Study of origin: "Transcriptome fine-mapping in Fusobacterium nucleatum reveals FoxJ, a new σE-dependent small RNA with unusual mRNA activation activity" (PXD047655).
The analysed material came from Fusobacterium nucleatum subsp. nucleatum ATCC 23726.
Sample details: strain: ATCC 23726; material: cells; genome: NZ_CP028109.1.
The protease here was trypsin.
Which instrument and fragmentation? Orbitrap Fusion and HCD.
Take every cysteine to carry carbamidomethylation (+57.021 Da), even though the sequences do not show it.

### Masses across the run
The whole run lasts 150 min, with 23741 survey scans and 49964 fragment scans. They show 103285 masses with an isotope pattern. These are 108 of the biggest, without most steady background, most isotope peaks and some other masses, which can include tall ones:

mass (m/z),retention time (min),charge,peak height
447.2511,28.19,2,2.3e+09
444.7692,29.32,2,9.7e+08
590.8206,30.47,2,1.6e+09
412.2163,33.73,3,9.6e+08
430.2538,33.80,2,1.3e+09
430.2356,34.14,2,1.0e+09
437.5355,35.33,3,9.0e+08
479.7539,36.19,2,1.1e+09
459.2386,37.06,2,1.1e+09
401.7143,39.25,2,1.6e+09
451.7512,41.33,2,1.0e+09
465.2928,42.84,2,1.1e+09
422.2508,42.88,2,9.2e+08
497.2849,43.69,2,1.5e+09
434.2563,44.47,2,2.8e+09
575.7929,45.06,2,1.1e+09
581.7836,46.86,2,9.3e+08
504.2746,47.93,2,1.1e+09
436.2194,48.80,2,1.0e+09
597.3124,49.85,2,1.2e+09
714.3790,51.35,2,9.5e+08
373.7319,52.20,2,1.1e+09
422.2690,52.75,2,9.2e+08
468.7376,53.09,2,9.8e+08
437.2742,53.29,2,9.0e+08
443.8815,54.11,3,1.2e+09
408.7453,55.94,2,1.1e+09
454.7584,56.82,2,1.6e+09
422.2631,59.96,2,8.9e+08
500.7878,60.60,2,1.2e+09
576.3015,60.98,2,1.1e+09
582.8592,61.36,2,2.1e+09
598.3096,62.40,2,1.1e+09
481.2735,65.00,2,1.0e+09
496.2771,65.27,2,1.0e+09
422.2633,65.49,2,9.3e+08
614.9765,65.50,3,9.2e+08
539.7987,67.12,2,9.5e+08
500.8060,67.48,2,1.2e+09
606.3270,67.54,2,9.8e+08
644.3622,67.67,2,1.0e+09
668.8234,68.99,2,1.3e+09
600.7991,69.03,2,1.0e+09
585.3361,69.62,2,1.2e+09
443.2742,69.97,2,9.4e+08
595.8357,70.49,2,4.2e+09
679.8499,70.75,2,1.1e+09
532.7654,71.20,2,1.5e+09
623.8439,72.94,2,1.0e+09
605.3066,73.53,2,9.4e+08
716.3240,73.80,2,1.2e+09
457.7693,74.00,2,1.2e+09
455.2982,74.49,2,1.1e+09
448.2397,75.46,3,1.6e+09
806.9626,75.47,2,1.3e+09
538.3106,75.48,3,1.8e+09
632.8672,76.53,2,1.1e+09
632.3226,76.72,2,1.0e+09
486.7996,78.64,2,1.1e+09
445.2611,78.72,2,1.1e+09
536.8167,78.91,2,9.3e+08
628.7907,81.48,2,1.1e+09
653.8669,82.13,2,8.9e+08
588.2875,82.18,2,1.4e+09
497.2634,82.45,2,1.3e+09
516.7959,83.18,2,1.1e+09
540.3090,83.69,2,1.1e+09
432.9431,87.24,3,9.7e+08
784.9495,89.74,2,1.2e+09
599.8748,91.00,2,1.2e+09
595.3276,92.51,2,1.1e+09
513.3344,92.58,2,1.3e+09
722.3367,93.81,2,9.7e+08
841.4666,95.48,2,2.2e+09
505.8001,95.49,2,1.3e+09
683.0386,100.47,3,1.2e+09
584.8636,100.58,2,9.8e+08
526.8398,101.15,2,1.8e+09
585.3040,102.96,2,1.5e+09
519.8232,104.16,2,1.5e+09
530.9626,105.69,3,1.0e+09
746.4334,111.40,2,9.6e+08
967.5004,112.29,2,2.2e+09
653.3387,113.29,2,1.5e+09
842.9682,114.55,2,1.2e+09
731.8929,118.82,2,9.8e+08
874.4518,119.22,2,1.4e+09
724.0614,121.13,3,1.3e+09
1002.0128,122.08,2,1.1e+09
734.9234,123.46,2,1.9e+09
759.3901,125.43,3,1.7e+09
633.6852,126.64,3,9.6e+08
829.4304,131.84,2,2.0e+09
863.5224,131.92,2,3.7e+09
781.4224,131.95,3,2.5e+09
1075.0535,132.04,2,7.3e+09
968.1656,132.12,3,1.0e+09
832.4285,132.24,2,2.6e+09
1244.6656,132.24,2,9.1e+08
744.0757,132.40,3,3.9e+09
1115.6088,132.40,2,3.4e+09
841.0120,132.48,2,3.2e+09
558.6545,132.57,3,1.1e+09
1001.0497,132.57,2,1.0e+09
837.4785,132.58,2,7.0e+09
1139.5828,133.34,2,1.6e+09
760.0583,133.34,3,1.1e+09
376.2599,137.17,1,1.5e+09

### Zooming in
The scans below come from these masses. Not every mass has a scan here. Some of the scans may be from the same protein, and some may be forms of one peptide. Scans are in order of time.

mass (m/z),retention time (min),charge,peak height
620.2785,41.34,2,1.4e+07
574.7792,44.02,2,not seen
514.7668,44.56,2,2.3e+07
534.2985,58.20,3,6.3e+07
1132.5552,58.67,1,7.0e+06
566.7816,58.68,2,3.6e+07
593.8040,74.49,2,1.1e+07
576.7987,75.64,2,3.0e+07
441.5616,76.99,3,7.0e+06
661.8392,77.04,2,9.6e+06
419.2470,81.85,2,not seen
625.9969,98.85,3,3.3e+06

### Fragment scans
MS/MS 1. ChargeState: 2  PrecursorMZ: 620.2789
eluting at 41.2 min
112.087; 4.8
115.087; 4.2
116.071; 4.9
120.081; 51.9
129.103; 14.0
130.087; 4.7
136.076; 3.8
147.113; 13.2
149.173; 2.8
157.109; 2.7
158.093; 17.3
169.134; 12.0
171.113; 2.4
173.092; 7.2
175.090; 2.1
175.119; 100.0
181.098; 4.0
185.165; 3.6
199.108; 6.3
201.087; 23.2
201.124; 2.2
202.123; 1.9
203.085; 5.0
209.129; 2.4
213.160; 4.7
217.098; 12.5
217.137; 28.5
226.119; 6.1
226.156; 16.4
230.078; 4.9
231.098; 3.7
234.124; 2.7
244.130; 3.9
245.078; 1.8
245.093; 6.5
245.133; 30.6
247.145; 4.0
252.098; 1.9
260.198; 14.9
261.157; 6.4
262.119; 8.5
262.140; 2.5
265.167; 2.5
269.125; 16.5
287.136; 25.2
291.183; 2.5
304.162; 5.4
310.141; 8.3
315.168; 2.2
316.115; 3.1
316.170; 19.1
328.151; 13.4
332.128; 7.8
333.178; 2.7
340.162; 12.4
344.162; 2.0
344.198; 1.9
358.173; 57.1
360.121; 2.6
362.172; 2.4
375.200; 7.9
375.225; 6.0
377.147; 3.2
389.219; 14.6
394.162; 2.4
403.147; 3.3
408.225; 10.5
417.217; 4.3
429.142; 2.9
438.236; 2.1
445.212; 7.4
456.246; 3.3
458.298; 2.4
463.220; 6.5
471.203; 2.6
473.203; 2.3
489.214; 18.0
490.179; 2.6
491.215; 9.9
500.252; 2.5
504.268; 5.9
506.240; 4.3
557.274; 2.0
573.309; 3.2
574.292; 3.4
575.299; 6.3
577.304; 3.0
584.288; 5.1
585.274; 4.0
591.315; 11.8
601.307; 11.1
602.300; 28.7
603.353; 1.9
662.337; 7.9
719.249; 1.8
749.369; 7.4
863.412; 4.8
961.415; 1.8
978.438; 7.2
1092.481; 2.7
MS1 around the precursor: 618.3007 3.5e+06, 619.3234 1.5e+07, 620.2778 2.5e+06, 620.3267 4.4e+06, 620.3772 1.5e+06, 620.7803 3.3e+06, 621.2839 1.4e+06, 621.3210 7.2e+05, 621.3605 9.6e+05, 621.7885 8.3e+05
What each peak is: 147.113 = y(1)+ | 260.198 = y(2)+ | 375.225 = y(3)+ | 504.268 = y(4)+ | 575.299 = y(5)+ | 662.337 = y(6)+ | 749.369 = y(7)+ | 863.412 = y(8)+ | 978.438 = y(9)+ | 1092.481 = y(10)+ | 262.119 = b(2)+ | 377.147 = b(3)+ | 129.103 = y(1)-H2O+ | 130.087 = y(1)-NH3+ | 961.415 = y(9)-NH3+ | 245.093 = b(2)-NH3+ | 360.121 = b(3)-NH3+ | 234.124 = a(2)+ | 120.081 = Imm-F
Best match: FNDNSSAEDIK [99%]

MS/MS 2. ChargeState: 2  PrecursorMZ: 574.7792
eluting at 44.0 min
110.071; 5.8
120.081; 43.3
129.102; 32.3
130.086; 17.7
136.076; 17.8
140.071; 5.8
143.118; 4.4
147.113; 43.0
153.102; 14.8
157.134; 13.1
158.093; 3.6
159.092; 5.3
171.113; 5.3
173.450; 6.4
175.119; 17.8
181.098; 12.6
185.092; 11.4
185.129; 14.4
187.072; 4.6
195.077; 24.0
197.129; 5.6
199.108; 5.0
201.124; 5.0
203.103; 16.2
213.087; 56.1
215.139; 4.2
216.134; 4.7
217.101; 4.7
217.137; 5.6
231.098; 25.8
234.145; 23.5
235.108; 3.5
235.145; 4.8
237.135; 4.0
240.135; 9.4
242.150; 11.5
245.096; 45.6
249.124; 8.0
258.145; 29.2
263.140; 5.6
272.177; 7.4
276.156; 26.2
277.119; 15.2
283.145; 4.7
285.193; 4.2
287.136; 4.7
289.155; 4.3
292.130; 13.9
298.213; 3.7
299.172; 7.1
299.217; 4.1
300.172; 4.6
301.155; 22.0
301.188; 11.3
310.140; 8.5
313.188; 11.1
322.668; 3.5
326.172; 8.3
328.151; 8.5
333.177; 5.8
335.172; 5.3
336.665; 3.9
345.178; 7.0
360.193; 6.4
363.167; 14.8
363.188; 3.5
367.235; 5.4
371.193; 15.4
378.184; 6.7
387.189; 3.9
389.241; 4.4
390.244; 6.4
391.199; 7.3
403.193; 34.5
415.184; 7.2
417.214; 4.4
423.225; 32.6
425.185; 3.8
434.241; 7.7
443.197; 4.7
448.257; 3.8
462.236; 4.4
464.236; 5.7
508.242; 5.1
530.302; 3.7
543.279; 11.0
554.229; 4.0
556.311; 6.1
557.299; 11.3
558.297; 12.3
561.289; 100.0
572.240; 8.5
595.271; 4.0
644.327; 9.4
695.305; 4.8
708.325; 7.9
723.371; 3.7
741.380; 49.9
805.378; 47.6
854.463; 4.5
What each peak is: 147.113 = y(1)+ | 234.145 = y(2)+ | 363.188 = y(3)+ | 464.236 = y(4)+ | 561.289 = y(5)+ | 708.325 = y(6)+ | 805.378 = y(7)+ | 403.193 = y(7)++ | 231.098 = b(2)+ | 129.102 = y(1)-H2O+ | 130.086 = y(1)-NH3+ | 216.134 = y(2)-H2O+ | 345.178 = y(3)-H2O+ | 543.279 = y(5)-H2O+ | 644.327 = y(6)-CH4SO+ | 741.380 = y(7)-CH4SO+ | 371.193 = y(7)-CH4SO++ | 854.463 = y(8)-CH4SO+ | 213.087 = b(2)-H2O+ | 326.172 = b(3)-H2O+ | 423.225 = b(4)-H2O+ | 203.103 = a(2)+ | 310.140 = internal PTE-H2O | 328.151 = internal PTE | 415.184 = internal PTES | 443.197 = internal PM(ox)PT | 572.240 = internal PM(ox)PTE
Best match: ETIPM(ox)PTESK [99%]

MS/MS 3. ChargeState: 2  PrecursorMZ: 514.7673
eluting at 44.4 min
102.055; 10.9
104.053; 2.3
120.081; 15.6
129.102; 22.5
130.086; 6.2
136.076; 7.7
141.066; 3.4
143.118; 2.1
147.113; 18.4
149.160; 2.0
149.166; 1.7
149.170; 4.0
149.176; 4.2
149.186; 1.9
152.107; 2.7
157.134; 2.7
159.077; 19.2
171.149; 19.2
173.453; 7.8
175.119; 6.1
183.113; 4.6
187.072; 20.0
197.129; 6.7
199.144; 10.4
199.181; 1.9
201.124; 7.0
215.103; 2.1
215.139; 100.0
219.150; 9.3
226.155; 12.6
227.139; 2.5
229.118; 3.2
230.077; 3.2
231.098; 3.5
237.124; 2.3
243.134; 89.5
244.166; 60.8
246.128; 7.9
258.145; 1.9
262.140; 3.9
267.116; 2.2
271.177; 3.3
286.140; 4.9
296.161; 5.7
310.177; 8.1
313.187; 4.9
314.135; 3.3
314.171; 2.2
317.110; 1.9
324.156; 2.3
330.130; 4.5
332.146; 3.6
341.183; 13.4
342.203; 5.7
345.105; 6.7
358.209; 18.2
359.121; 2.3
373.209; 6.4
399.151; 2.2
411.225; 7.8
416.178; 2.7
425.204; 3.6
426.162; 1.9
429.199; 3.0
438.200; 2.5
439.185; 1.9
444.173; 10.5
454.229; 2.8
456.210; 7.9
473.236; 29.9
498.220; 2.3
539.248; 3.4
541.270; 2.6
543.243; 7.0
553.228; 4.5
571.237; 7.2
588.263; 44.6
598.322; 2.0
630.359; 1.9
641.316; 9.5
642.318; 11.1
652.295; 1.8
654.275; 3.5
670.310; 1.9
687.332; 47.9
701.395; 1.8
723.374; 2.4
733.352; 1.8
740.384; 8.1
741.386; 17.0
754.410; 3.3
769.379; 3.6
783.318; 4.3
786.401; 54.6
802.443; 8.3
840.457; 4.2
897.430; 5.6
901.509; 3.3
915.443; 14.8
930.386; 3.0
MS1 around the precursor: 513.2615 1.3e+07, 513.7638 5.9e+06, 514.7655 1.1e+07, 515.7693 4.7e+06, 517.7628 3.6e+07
What each peak is: 147.113 = y(1)+ | 244.166 = y(2)+ | 358.209 = y(3)+ | 473.236 = y(4)+ | 237.124 = y(4)++ | 588.263 = y(5)+ | 687.332 = y(6)+ | 786.401 = y(7)+ | 915.443 = y(8)+ | 243.134 = b(2)+ | 342.203 = b(3)+ | 129.102 = y(1)-H2O+ | 130.086 = y(1)-NH3+ | 226.155 = y(2)-H2O+ | 227.139 = y(2)-NH3+ | 341.183 = y(3)-NH3+ | 456.210 = y(4)-NH3+ | 571.237 = y(5)-NH3+ | 670.310 = y(6)-NH3+ | 769.379 = y(7)-NH3+ | 897.430 = y(8)-H2O+ | 215.139 = a(2)+ | 171.149 = internal VV-CO | 199.144 = internal VV | 201.124 = internal EV-CO | 215.103 = internal VD | 229.118 = internal EV | 230.077 = internal DN | 314.171 = internal VVD | 330.130 = internal VDD | 345.105 = internal DDN | 429.199 = internal VVDD | 444.173 = internal VDDN | 102.055 = Imm-E
Best match: LEVVDDNPK [99%]
Another precursor seems to contribute: DAVVTETYK (2+, m/z 513.26): 187.072 = b(2)+ | 286.140 = b(3)+ | 310.177 = y(2)+ | 411.225 = y(3)+ | 641.316 = y(5)+ | 740.384 = y(6)+

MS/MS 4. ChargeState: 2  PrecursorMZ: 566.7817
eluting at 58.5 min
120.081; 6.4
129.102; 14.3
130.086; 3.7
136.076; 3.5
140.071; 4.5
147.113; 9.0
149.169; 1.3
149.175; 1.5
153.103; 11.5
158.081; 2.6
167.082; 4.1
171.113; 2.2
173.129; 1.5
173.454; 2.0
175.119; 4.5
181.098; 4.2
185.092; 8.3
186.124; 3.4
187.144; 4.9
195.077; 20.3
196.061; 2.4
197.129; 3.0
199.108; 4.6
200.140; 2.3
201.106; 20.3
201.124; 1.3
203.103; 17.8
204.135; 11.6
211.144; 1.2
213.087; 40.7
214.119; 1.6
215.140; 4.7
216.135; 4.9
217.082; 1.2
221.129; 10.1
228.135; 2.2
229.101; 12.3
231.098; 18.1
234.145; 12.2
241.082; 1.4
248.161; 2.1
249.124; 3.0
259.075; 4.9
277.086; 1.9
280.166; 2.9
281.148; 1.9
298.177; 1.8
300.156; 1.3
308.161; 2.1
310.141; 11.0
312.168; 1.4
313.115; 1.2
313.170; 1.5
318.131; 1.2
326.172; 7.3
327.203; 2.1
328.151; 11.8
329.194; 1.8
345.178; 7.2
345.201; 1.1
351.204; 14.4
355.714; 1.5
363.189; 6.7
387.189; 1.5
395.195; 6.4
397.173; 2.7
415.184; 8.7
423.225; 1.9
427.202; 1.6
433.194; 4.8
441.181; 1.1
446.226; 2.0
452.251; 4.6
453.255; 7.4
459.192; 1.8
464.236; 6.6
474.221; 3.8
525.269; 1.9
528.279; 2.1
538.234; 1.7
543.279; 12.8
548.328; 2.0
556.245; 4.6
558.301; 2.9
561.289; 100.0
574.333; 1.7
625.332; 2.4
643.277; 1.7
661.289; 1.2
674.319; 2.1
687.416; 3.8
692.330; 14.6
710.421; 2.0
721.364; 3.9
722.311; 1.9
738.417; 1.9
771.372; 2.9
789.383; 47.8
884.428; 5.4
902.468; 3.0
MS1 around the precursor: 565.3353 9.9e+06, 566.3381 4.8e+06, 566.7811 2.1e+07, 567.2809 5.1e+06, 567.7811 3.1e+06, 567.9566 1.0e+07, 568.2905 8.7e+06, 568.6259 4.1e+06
Relative to scan 2, the neutral mass is about 15.99 Da lighter. Recurring here: scan 2's b(2)+, y(1)+, y(2)+, y(3)+, y(4)+ and y(5)+. Moved by the same mass, divided by the ion's charge: scan 2's y(6)+ to 692.330, y(7)+ to 789.383, y(7)++ to 395.195.
What each peak is: 147.113 = y(1)+ | 234.145 = y(2)+ | 363.189 = y(3)+ | 464.236 = y(4)+ | 561.289 = y(5)+ | 281.148 = y(5)++ | 692.330 = y(6)+ | 789.383 = y(7)+ | 395.195 = y(7)++ | 902.468 = y(8)+ | 231.098 = b(2)+ | 129.102 = y(1)-H2O+ | 130.086 = y(1)-NH3+ | 216.135 = y(2)-H2O+ | 345.178 = y(3)-H2O+ | 446.226 = y(4)-H2O+ | 543.279 = y(5)-H2O+ | 674.319 = y(6)-H2O+ | 771.372 = y(7)-H2O+ | 213.087 = b(2)-H2O+ | 326.172 = b(3)-H2O+ | 423.225 = b(4)-H2O+ | 203.103 = a(2)+ | 171.113 = internal PT-CO | 181.098 = internal PT-H2O | 187.144 = internal TI-CO | 197.129 = internal TI-H2O | 199.108 = internal PT | 201.106 = internal PM-CO | 211.144 = internal IP | 215.140 = internal TI | 217.082 = internal ES | 229.101 = internal PM | 310.141 = internal PTE-H2O | 318.131 = internal TES | 328.151 = internal PTE | 415.184 = internal PTES | 427.202 = internal PMPT | 459.192 = internal MPTE | 556.245 = internal PMPTE | 643.277 = internal PMPTES
Best match: ETIPMPTESK [99%]

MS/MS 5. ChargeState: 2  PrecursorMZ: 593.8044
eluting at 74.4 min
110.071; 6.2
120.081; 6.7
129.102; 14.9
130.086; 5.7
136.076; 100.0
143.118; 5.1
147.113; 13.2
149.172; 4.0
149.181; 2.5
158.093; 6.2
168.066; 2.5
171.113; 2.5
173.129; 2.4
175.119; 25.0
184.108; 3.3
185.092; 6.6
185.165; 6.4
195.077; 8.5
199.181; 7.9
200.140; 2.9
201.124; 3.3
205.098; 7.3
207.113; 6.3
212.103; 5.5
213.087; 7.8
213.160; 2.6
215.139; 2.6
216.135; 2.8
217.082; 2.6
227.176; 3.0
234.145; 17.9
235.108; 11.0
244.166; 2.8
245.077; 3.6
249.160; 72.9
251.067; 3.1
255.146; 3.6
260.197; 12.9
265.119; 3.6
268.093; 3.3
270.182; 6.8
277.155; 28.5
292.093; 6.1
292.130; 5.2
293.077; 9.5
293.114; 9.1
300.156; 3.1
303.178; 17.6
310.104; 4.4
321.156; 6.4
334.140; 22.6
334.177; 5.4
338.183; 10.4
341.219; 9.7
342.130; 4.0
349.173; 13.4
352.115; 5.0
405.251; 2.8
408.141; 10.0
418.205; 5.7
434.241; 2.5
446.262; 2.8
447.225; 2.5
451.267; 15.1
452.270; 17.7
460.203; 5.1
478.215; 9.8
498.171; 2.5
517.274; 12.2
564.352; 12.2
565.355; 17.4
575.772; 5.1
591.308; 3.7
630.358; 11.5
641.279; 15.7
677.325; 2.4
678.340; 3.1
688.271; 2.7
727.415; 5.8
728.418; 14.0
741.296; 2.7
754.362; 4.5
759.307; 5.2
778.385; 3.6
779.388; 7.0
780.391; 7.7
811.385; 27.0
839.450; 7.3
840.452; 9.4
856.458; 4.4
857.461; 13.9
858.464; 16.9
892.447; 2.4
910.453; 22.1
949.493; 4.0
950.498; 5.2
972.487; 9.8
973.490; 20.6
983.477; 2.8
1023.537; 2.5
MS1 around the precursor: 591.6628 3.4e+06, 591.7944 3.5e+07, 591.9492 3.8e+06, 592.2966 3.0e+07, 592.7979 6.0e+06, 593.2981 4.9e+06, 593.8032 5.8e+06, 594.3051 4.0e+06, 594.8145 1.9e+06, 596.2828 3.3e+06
What each peak is: 147.113 = y(1)+ | 234.145 = y(2)+ | 349.173 = y(3)+ | 478.215 = y(4)+ | 641.279 = y(5)+ | 754.362 = y(6)+ | 811.385 = y(7)+ | 910.453 = y(8)+ | 1023.537 = y(9)+ | 277.155 = b(2)+ | 129.102 = y(1)-H2O+ | 130.086 = y(1)-NH3+ | 216.135 = y(2)-H2O+ | 460.203 = y(4)-H2O+ | 892.447 = y(8)-H2O+ | 249.160 = a(2)+ | 270.182 = internal LVG | 334.177 = internal GLY | 408.141 = internal YED | 136.076 = Imm-Y
Best match: YLVGLYEDSK [99%]

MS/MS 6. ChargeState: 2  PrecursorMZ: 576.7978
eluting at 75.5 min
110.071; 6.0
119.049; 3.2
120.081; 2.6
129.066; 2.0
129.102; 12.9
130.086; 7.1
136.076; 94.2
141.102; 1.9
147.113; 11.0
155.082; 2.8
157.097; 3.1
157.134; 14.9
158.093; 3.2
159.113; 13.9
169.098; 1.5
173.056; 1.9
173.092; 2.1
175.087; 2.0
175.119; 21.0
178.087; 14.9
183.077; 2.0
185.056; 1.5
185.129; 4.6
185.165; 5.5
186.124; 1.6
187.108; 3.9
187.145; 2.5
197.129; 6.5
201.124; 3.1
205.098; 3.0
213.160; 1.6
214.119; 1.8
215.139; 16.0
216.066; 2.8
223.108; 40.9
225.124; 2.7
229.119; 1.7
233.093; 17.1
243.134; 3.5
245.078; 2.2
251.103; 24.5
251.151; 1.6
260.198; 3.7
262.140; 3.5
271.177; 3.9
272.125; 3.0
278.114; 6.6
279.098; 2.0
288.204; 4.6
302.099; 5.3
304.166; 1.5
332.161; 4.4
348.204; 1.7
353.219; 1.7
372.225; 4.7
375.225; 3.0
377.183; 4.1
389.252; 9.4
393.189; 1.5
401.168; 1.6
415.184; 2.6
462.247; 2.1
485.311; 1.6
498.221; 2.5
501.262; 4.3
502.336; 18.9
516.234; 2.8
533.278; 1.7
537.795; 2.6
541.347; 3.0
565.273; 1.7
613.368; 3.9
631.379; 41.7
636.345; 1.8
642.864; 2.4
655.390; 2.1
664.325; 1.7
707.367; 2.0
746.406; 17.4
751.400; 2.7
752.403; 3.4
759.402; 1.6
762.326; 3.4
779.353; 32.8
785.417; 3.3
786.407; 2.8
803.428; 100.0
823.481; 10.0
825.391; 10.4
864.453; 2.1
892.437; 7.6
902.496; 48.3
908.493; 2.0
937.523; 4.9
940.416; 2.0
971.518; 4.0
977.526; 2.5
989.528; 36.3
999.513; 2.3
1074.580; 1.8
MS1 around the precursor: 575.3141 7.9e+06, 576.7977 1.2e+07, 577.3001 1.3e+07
What each peak is: 175.119 = y(1)+ | 288.204 = y(2)+ | 389.252 = y(3)+ | 502.336 = y(4)+ | 631.379 = y(5)+ | 746.406 = y(6)+ | 803.428 = y(7)+ | 902.496 = y(8)+ | 989.528 = y(9)+ | 251.103 = b(2)+ | 158.093 = y(1)-NH3+ | 271.177 = y(2)-NH3+ | 372.225 = y(3)-NH3+ | 485.311 = y(4)-NH3+ | 613.368 = y(5)-H2O+ | 785.417 = y(7)-H2O+ | 786.407 = y(7)-NH3+ | 971.518 = y(9)-H2O+ | 233.093 = b(2)-H2O+ | 332.161 = b(3)-H2O+ | 223.108 = a(2)+ | 129.102 = internal VG-CO | 157.097 = internal VG | 159.113 = internal SV-CO | 169.098 = internal SV-H2O | 173.056 = internal GD | 187.108 = internal SV | 187.145 = internal LT-CO | 197.129 = internal LT-H2O | 215.139 = internal LT | 225.124 = internal EL-H2O | 243.134 = internal EL | 245.078 = internal DE | 272.125 = internal VGD | 302.099 = internal GDE | 401.168 = internal VGDE | 415.184 = internal GDEL | 136.076 = Imm-Y
Best match: YSVGDELTLR [99%]

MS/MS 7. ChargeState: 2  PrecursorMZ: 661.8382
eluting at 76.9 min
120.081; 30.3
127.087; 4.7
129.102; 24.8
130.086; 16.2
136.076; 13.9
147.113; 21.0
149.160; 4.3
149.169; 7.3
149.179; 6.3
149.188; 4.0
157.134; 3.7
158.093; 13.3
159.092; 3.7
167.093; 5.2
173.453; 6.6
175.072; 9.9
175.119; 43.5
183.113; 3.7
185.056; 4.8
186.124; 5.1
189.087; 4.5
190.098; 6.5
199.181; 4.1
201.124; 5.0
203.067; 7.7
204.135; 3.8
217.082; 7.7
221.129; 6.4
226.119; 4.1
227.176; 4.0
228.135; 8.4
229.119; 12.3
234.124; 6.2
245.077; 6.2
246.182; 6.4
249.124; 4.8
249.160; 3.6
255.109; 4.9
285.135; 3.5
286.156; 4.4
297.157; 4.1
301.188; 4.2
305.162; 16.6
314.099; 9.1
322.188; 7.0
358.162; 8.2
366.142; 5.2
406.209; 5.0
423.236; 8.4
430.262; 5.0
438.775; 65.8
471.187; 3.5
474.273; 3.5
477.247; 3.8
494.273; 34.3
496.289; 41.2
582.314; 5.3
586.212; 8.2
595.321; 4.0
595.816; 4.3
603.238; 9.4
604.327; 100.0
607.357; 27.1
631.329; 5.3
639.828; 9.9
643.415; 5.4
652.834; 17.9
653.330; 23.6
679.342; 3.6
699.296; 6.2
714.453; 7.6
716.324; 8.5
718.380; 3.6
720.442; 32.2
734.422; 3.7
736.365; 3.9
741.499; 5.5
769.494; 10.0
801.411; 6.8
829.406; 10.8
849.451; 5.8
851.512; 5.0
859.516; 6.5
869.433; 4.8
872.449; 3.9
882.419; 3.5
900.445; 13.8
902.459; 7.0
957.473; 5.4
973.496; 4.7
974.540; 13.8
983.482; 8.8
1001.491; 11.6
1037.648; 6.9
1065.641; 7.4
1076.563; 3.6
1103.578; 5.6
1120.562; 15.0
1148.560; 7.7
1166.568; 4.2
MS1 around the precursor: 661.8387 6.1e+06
What each peak is: 175.119 = y(1)+ | 322.188 = y(2)+ | 423.236 = y(3)+ | 494.273 = y(4)+ | 607.357 = y(5)+ | 720.442 = y(6)+ | 438.775 = y(7)++ | 496.289 = y(8)++ | 604.327 = y(10)++ | 203.067 = b(2)+ | 603.238 = b(5)+ | 716.324 = b(6)+ | 829.406 = b(7)+ | 900.445 = b(8)+ | 1001.491 = b(9)+ | 1148.560 = b(10)+ | 158.093 = y(1)-NH3+ | 305.162 = y(2)-NH3+ | 406.209 = y(3)-NH3+ | 477.247 = y(4)-NH3+ | 859.516 = y(7)-NH3+ | 430.262 = y(7)-NH3++ | 974.540 = y(8)-NH3+ | 1103.578 = y(9)-NH3+ | 595.321 = y(10)-H2O++ | 595.816 = y(10)-NH3++ | 185.056 = b(2)-H2O+ | 314.099 = b(3)-H2O+ | 586.212 = b(5)-NH3+ | 699.296 = b(6)-NH3+ | 983.482 = b(9)-H2O+ | 175.072 = a(2)+ | 801.411 = a(7)+ | 872.449 = a(8)+ | 973.496 = a(9)+ | 1120.562 = a(10)+ | 652.834 = parent-H2O++ | 653.330 = parent-NH3++ | 189.087 = internal SE-CO | 199.181 = internal LI-CO | 217.082 = internal SE | 221.129 = internal TF-CO | 227.176 = internal LI | 245.077 = internal ED | 249.124 = internal TF | 120.081 = Imm-F
Best match: DSEDRLIATFR [99%]

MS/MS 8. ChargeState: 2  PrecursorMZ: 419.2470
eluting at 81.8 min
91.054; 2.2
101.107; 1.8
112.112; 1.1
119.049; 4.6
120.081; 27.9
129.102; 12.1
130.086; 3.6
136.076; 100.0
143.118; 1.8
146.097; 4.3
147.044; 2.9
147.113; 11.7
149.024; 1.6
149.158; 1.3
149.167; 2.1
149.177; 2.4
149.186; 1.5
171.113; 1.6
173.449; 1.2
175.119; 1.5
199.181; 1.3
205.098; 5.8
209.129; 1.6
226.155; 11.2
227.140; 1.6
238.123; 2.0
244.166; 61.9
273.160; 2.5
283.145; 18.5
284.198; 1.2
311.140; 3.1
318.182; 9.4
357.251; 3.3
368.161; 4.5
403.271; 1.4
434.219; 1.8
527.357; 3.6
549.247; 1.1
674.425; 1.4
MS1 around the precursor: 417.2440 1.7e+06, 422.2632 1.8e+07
What each peak is: 147.113 = y(1)+ | 244.166 = y(2)+ | 357.251 = y(3)+ | 527.357 = y(5)+ | 674.425 = y(6)+ | 311.140 = b(2)+ | 368.161 = b(3)+ | 129.102 = y(1)-H2O+ | 130.086 = y(1)-NH3+ | 226.155 = y(2)-H2O+ | 227.140 = y(2)-NH3+ | 283.145 = a(2)+ | 143.118 = internal GL-CO | 171.113 = internal GL | 205.098 = internal FG | 284.198 = internal GLI | 318.182 = internal FGL | 101.107 = Imm-K | 120.081 = Imm-F | 136.076 = Imm-Y
Best match: YFGLIPK [99%]

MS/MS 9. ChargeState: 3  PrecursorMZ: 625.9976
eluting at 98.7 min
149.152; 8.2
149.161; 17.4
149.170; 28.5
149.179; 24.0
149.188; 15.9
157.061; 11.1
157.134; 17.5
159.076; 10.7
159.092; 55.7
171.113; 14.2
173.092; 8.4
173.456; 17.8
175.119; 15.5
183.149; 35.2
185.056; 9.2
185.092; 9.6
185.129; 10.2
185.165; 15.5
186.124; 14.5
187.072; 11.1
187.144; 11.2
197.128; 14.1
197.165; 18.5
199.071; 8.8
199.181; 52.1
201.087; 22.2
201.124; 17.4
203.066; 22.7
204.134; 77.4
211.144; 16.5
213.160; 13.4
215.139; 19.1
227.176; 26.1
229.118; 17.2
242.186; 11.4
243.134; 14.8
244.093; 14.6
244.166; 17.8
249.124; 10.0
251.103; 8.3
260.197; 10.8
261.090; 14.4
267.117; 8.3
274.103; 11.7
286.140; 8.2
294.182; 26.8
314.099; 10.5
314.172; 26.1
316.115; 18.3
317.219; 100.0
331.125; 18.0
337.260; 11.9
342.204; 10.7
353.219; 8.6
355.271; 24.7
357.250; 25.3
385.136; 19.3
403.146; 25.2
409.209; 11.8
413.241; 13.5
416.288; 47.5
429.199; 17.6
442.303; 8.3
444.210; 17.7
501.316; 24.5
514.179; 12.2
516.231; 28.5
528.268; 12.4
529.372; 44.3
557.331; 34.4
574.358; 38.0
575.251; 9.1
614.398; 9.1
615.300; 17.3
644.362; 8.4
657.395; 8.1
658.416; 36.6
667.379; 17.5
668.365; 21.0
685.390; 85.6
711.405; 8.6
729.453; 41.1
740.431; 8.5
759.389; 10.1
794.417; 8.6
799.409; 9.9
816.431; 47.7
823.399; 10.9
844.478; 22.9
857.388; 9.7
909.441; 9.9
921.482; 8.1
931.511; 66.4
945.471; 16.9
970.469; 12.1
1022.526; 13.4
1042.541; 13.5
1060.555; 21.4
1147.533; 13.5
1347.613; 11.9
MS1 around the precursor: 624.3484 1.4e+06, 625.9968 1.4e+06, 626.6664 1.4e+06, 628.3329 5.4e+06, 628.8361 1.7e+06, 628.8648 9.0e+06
What each peak is: 204.134 = y(2)+ | 317.219 = y(3)+ | 416.288 = y(4)+ | 529.372 = y(5)+ | 658.416 = y(6)+ | 729.453 = y(7)+ | 844.478 = y(8)+ | 931.511 = y(9)+ | 1060.555 = y(10)+ | 242.186 = b(2)+ | 355.271 = b(3)+ | 442.303 = b(4)+ | 557.331 = b(5)+ | 685.390 = b(6)+ | 816.431 = b(7)+ | 945.471 = b(8)+ | 1147.533 = b(10)+ | 1347.613 = b(12)+ | 186.124 = y(2)-H2O+ | 1042.541 = y(10)-H2O+ | 337.260 = b(3)-H2O+ | 667.379 = b(6)-H2O+ | 668.365 = b(6)-NH3+ | 799.409 = b(7)-NH3+ | 657.395 = a(6)+ | 274.103 = internal SDA | 314.172 = internal AEL | 316.115 = internal DAE | 331.125 = internal SDQ | 342.204 = internal ELV | 403.146 = internal ESDA | 413.241 = internal AELV | 429.199 = internal DAEL | 444.210 = internal LSDQ
Best match: KLLSDQMESDAELVLGK [99%]

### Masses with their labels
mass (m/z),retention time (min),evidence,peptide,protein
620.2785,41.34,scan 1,FNDNSSAEDIK,S1 RNA binding domain protein (D5RAE2)
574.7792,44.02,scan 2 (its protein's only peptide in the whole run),ETIPM(ox)PTESK,OmpA family protein (A0ABM6TTG2) (rests on one peptide)
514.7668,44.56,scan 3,LEVVDDNPK,S1 RNA binding domain protein (D5RAE2)
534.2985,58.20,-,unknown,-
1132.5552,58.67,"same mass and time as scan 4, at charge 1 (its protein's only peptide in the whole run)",ETIPMPTESK,OmpA family protein (A0ABM6TTG2) (rests on one peptide)
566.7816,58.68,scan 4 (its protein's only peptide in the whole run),ETIPMPTESK,OmpA family protein (A0ABM6TTG2) (rests on one peptide)
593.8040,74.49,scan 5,YLVGLYEDSK,S1 RNA binding domain protein (D5RAE2)
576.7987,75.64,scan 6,YSVGDELTLR,S1 RNA binding domain protein (D5RAE2)
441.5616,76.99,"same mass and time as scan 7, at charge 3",DSEDRLIATFR,S1 RNA binding domain protein (D5RAE2)
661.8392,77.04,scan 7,DSEDRLIATFR,S1 RNA binding domain protein (D5RAE2)
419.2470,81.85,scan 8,YFGLIPK,S1 RNA binding domain protein (D5RAE2)
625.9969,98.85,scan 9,KLLSDQMESDAELVLGK,S1 RNA binding domain protein (D5RAE2)

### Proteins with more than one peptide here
- Scans 1, 3, 5, 6, 7, 8 and 9: 7 peptides of S1 RNA binding domain protein (HMPREF0397_0177, D5RAE2). These scans cover residues 58-68, 80-88, 118-127, 173-179, 186-195, 211-227 and 237-247 of its 281 residues.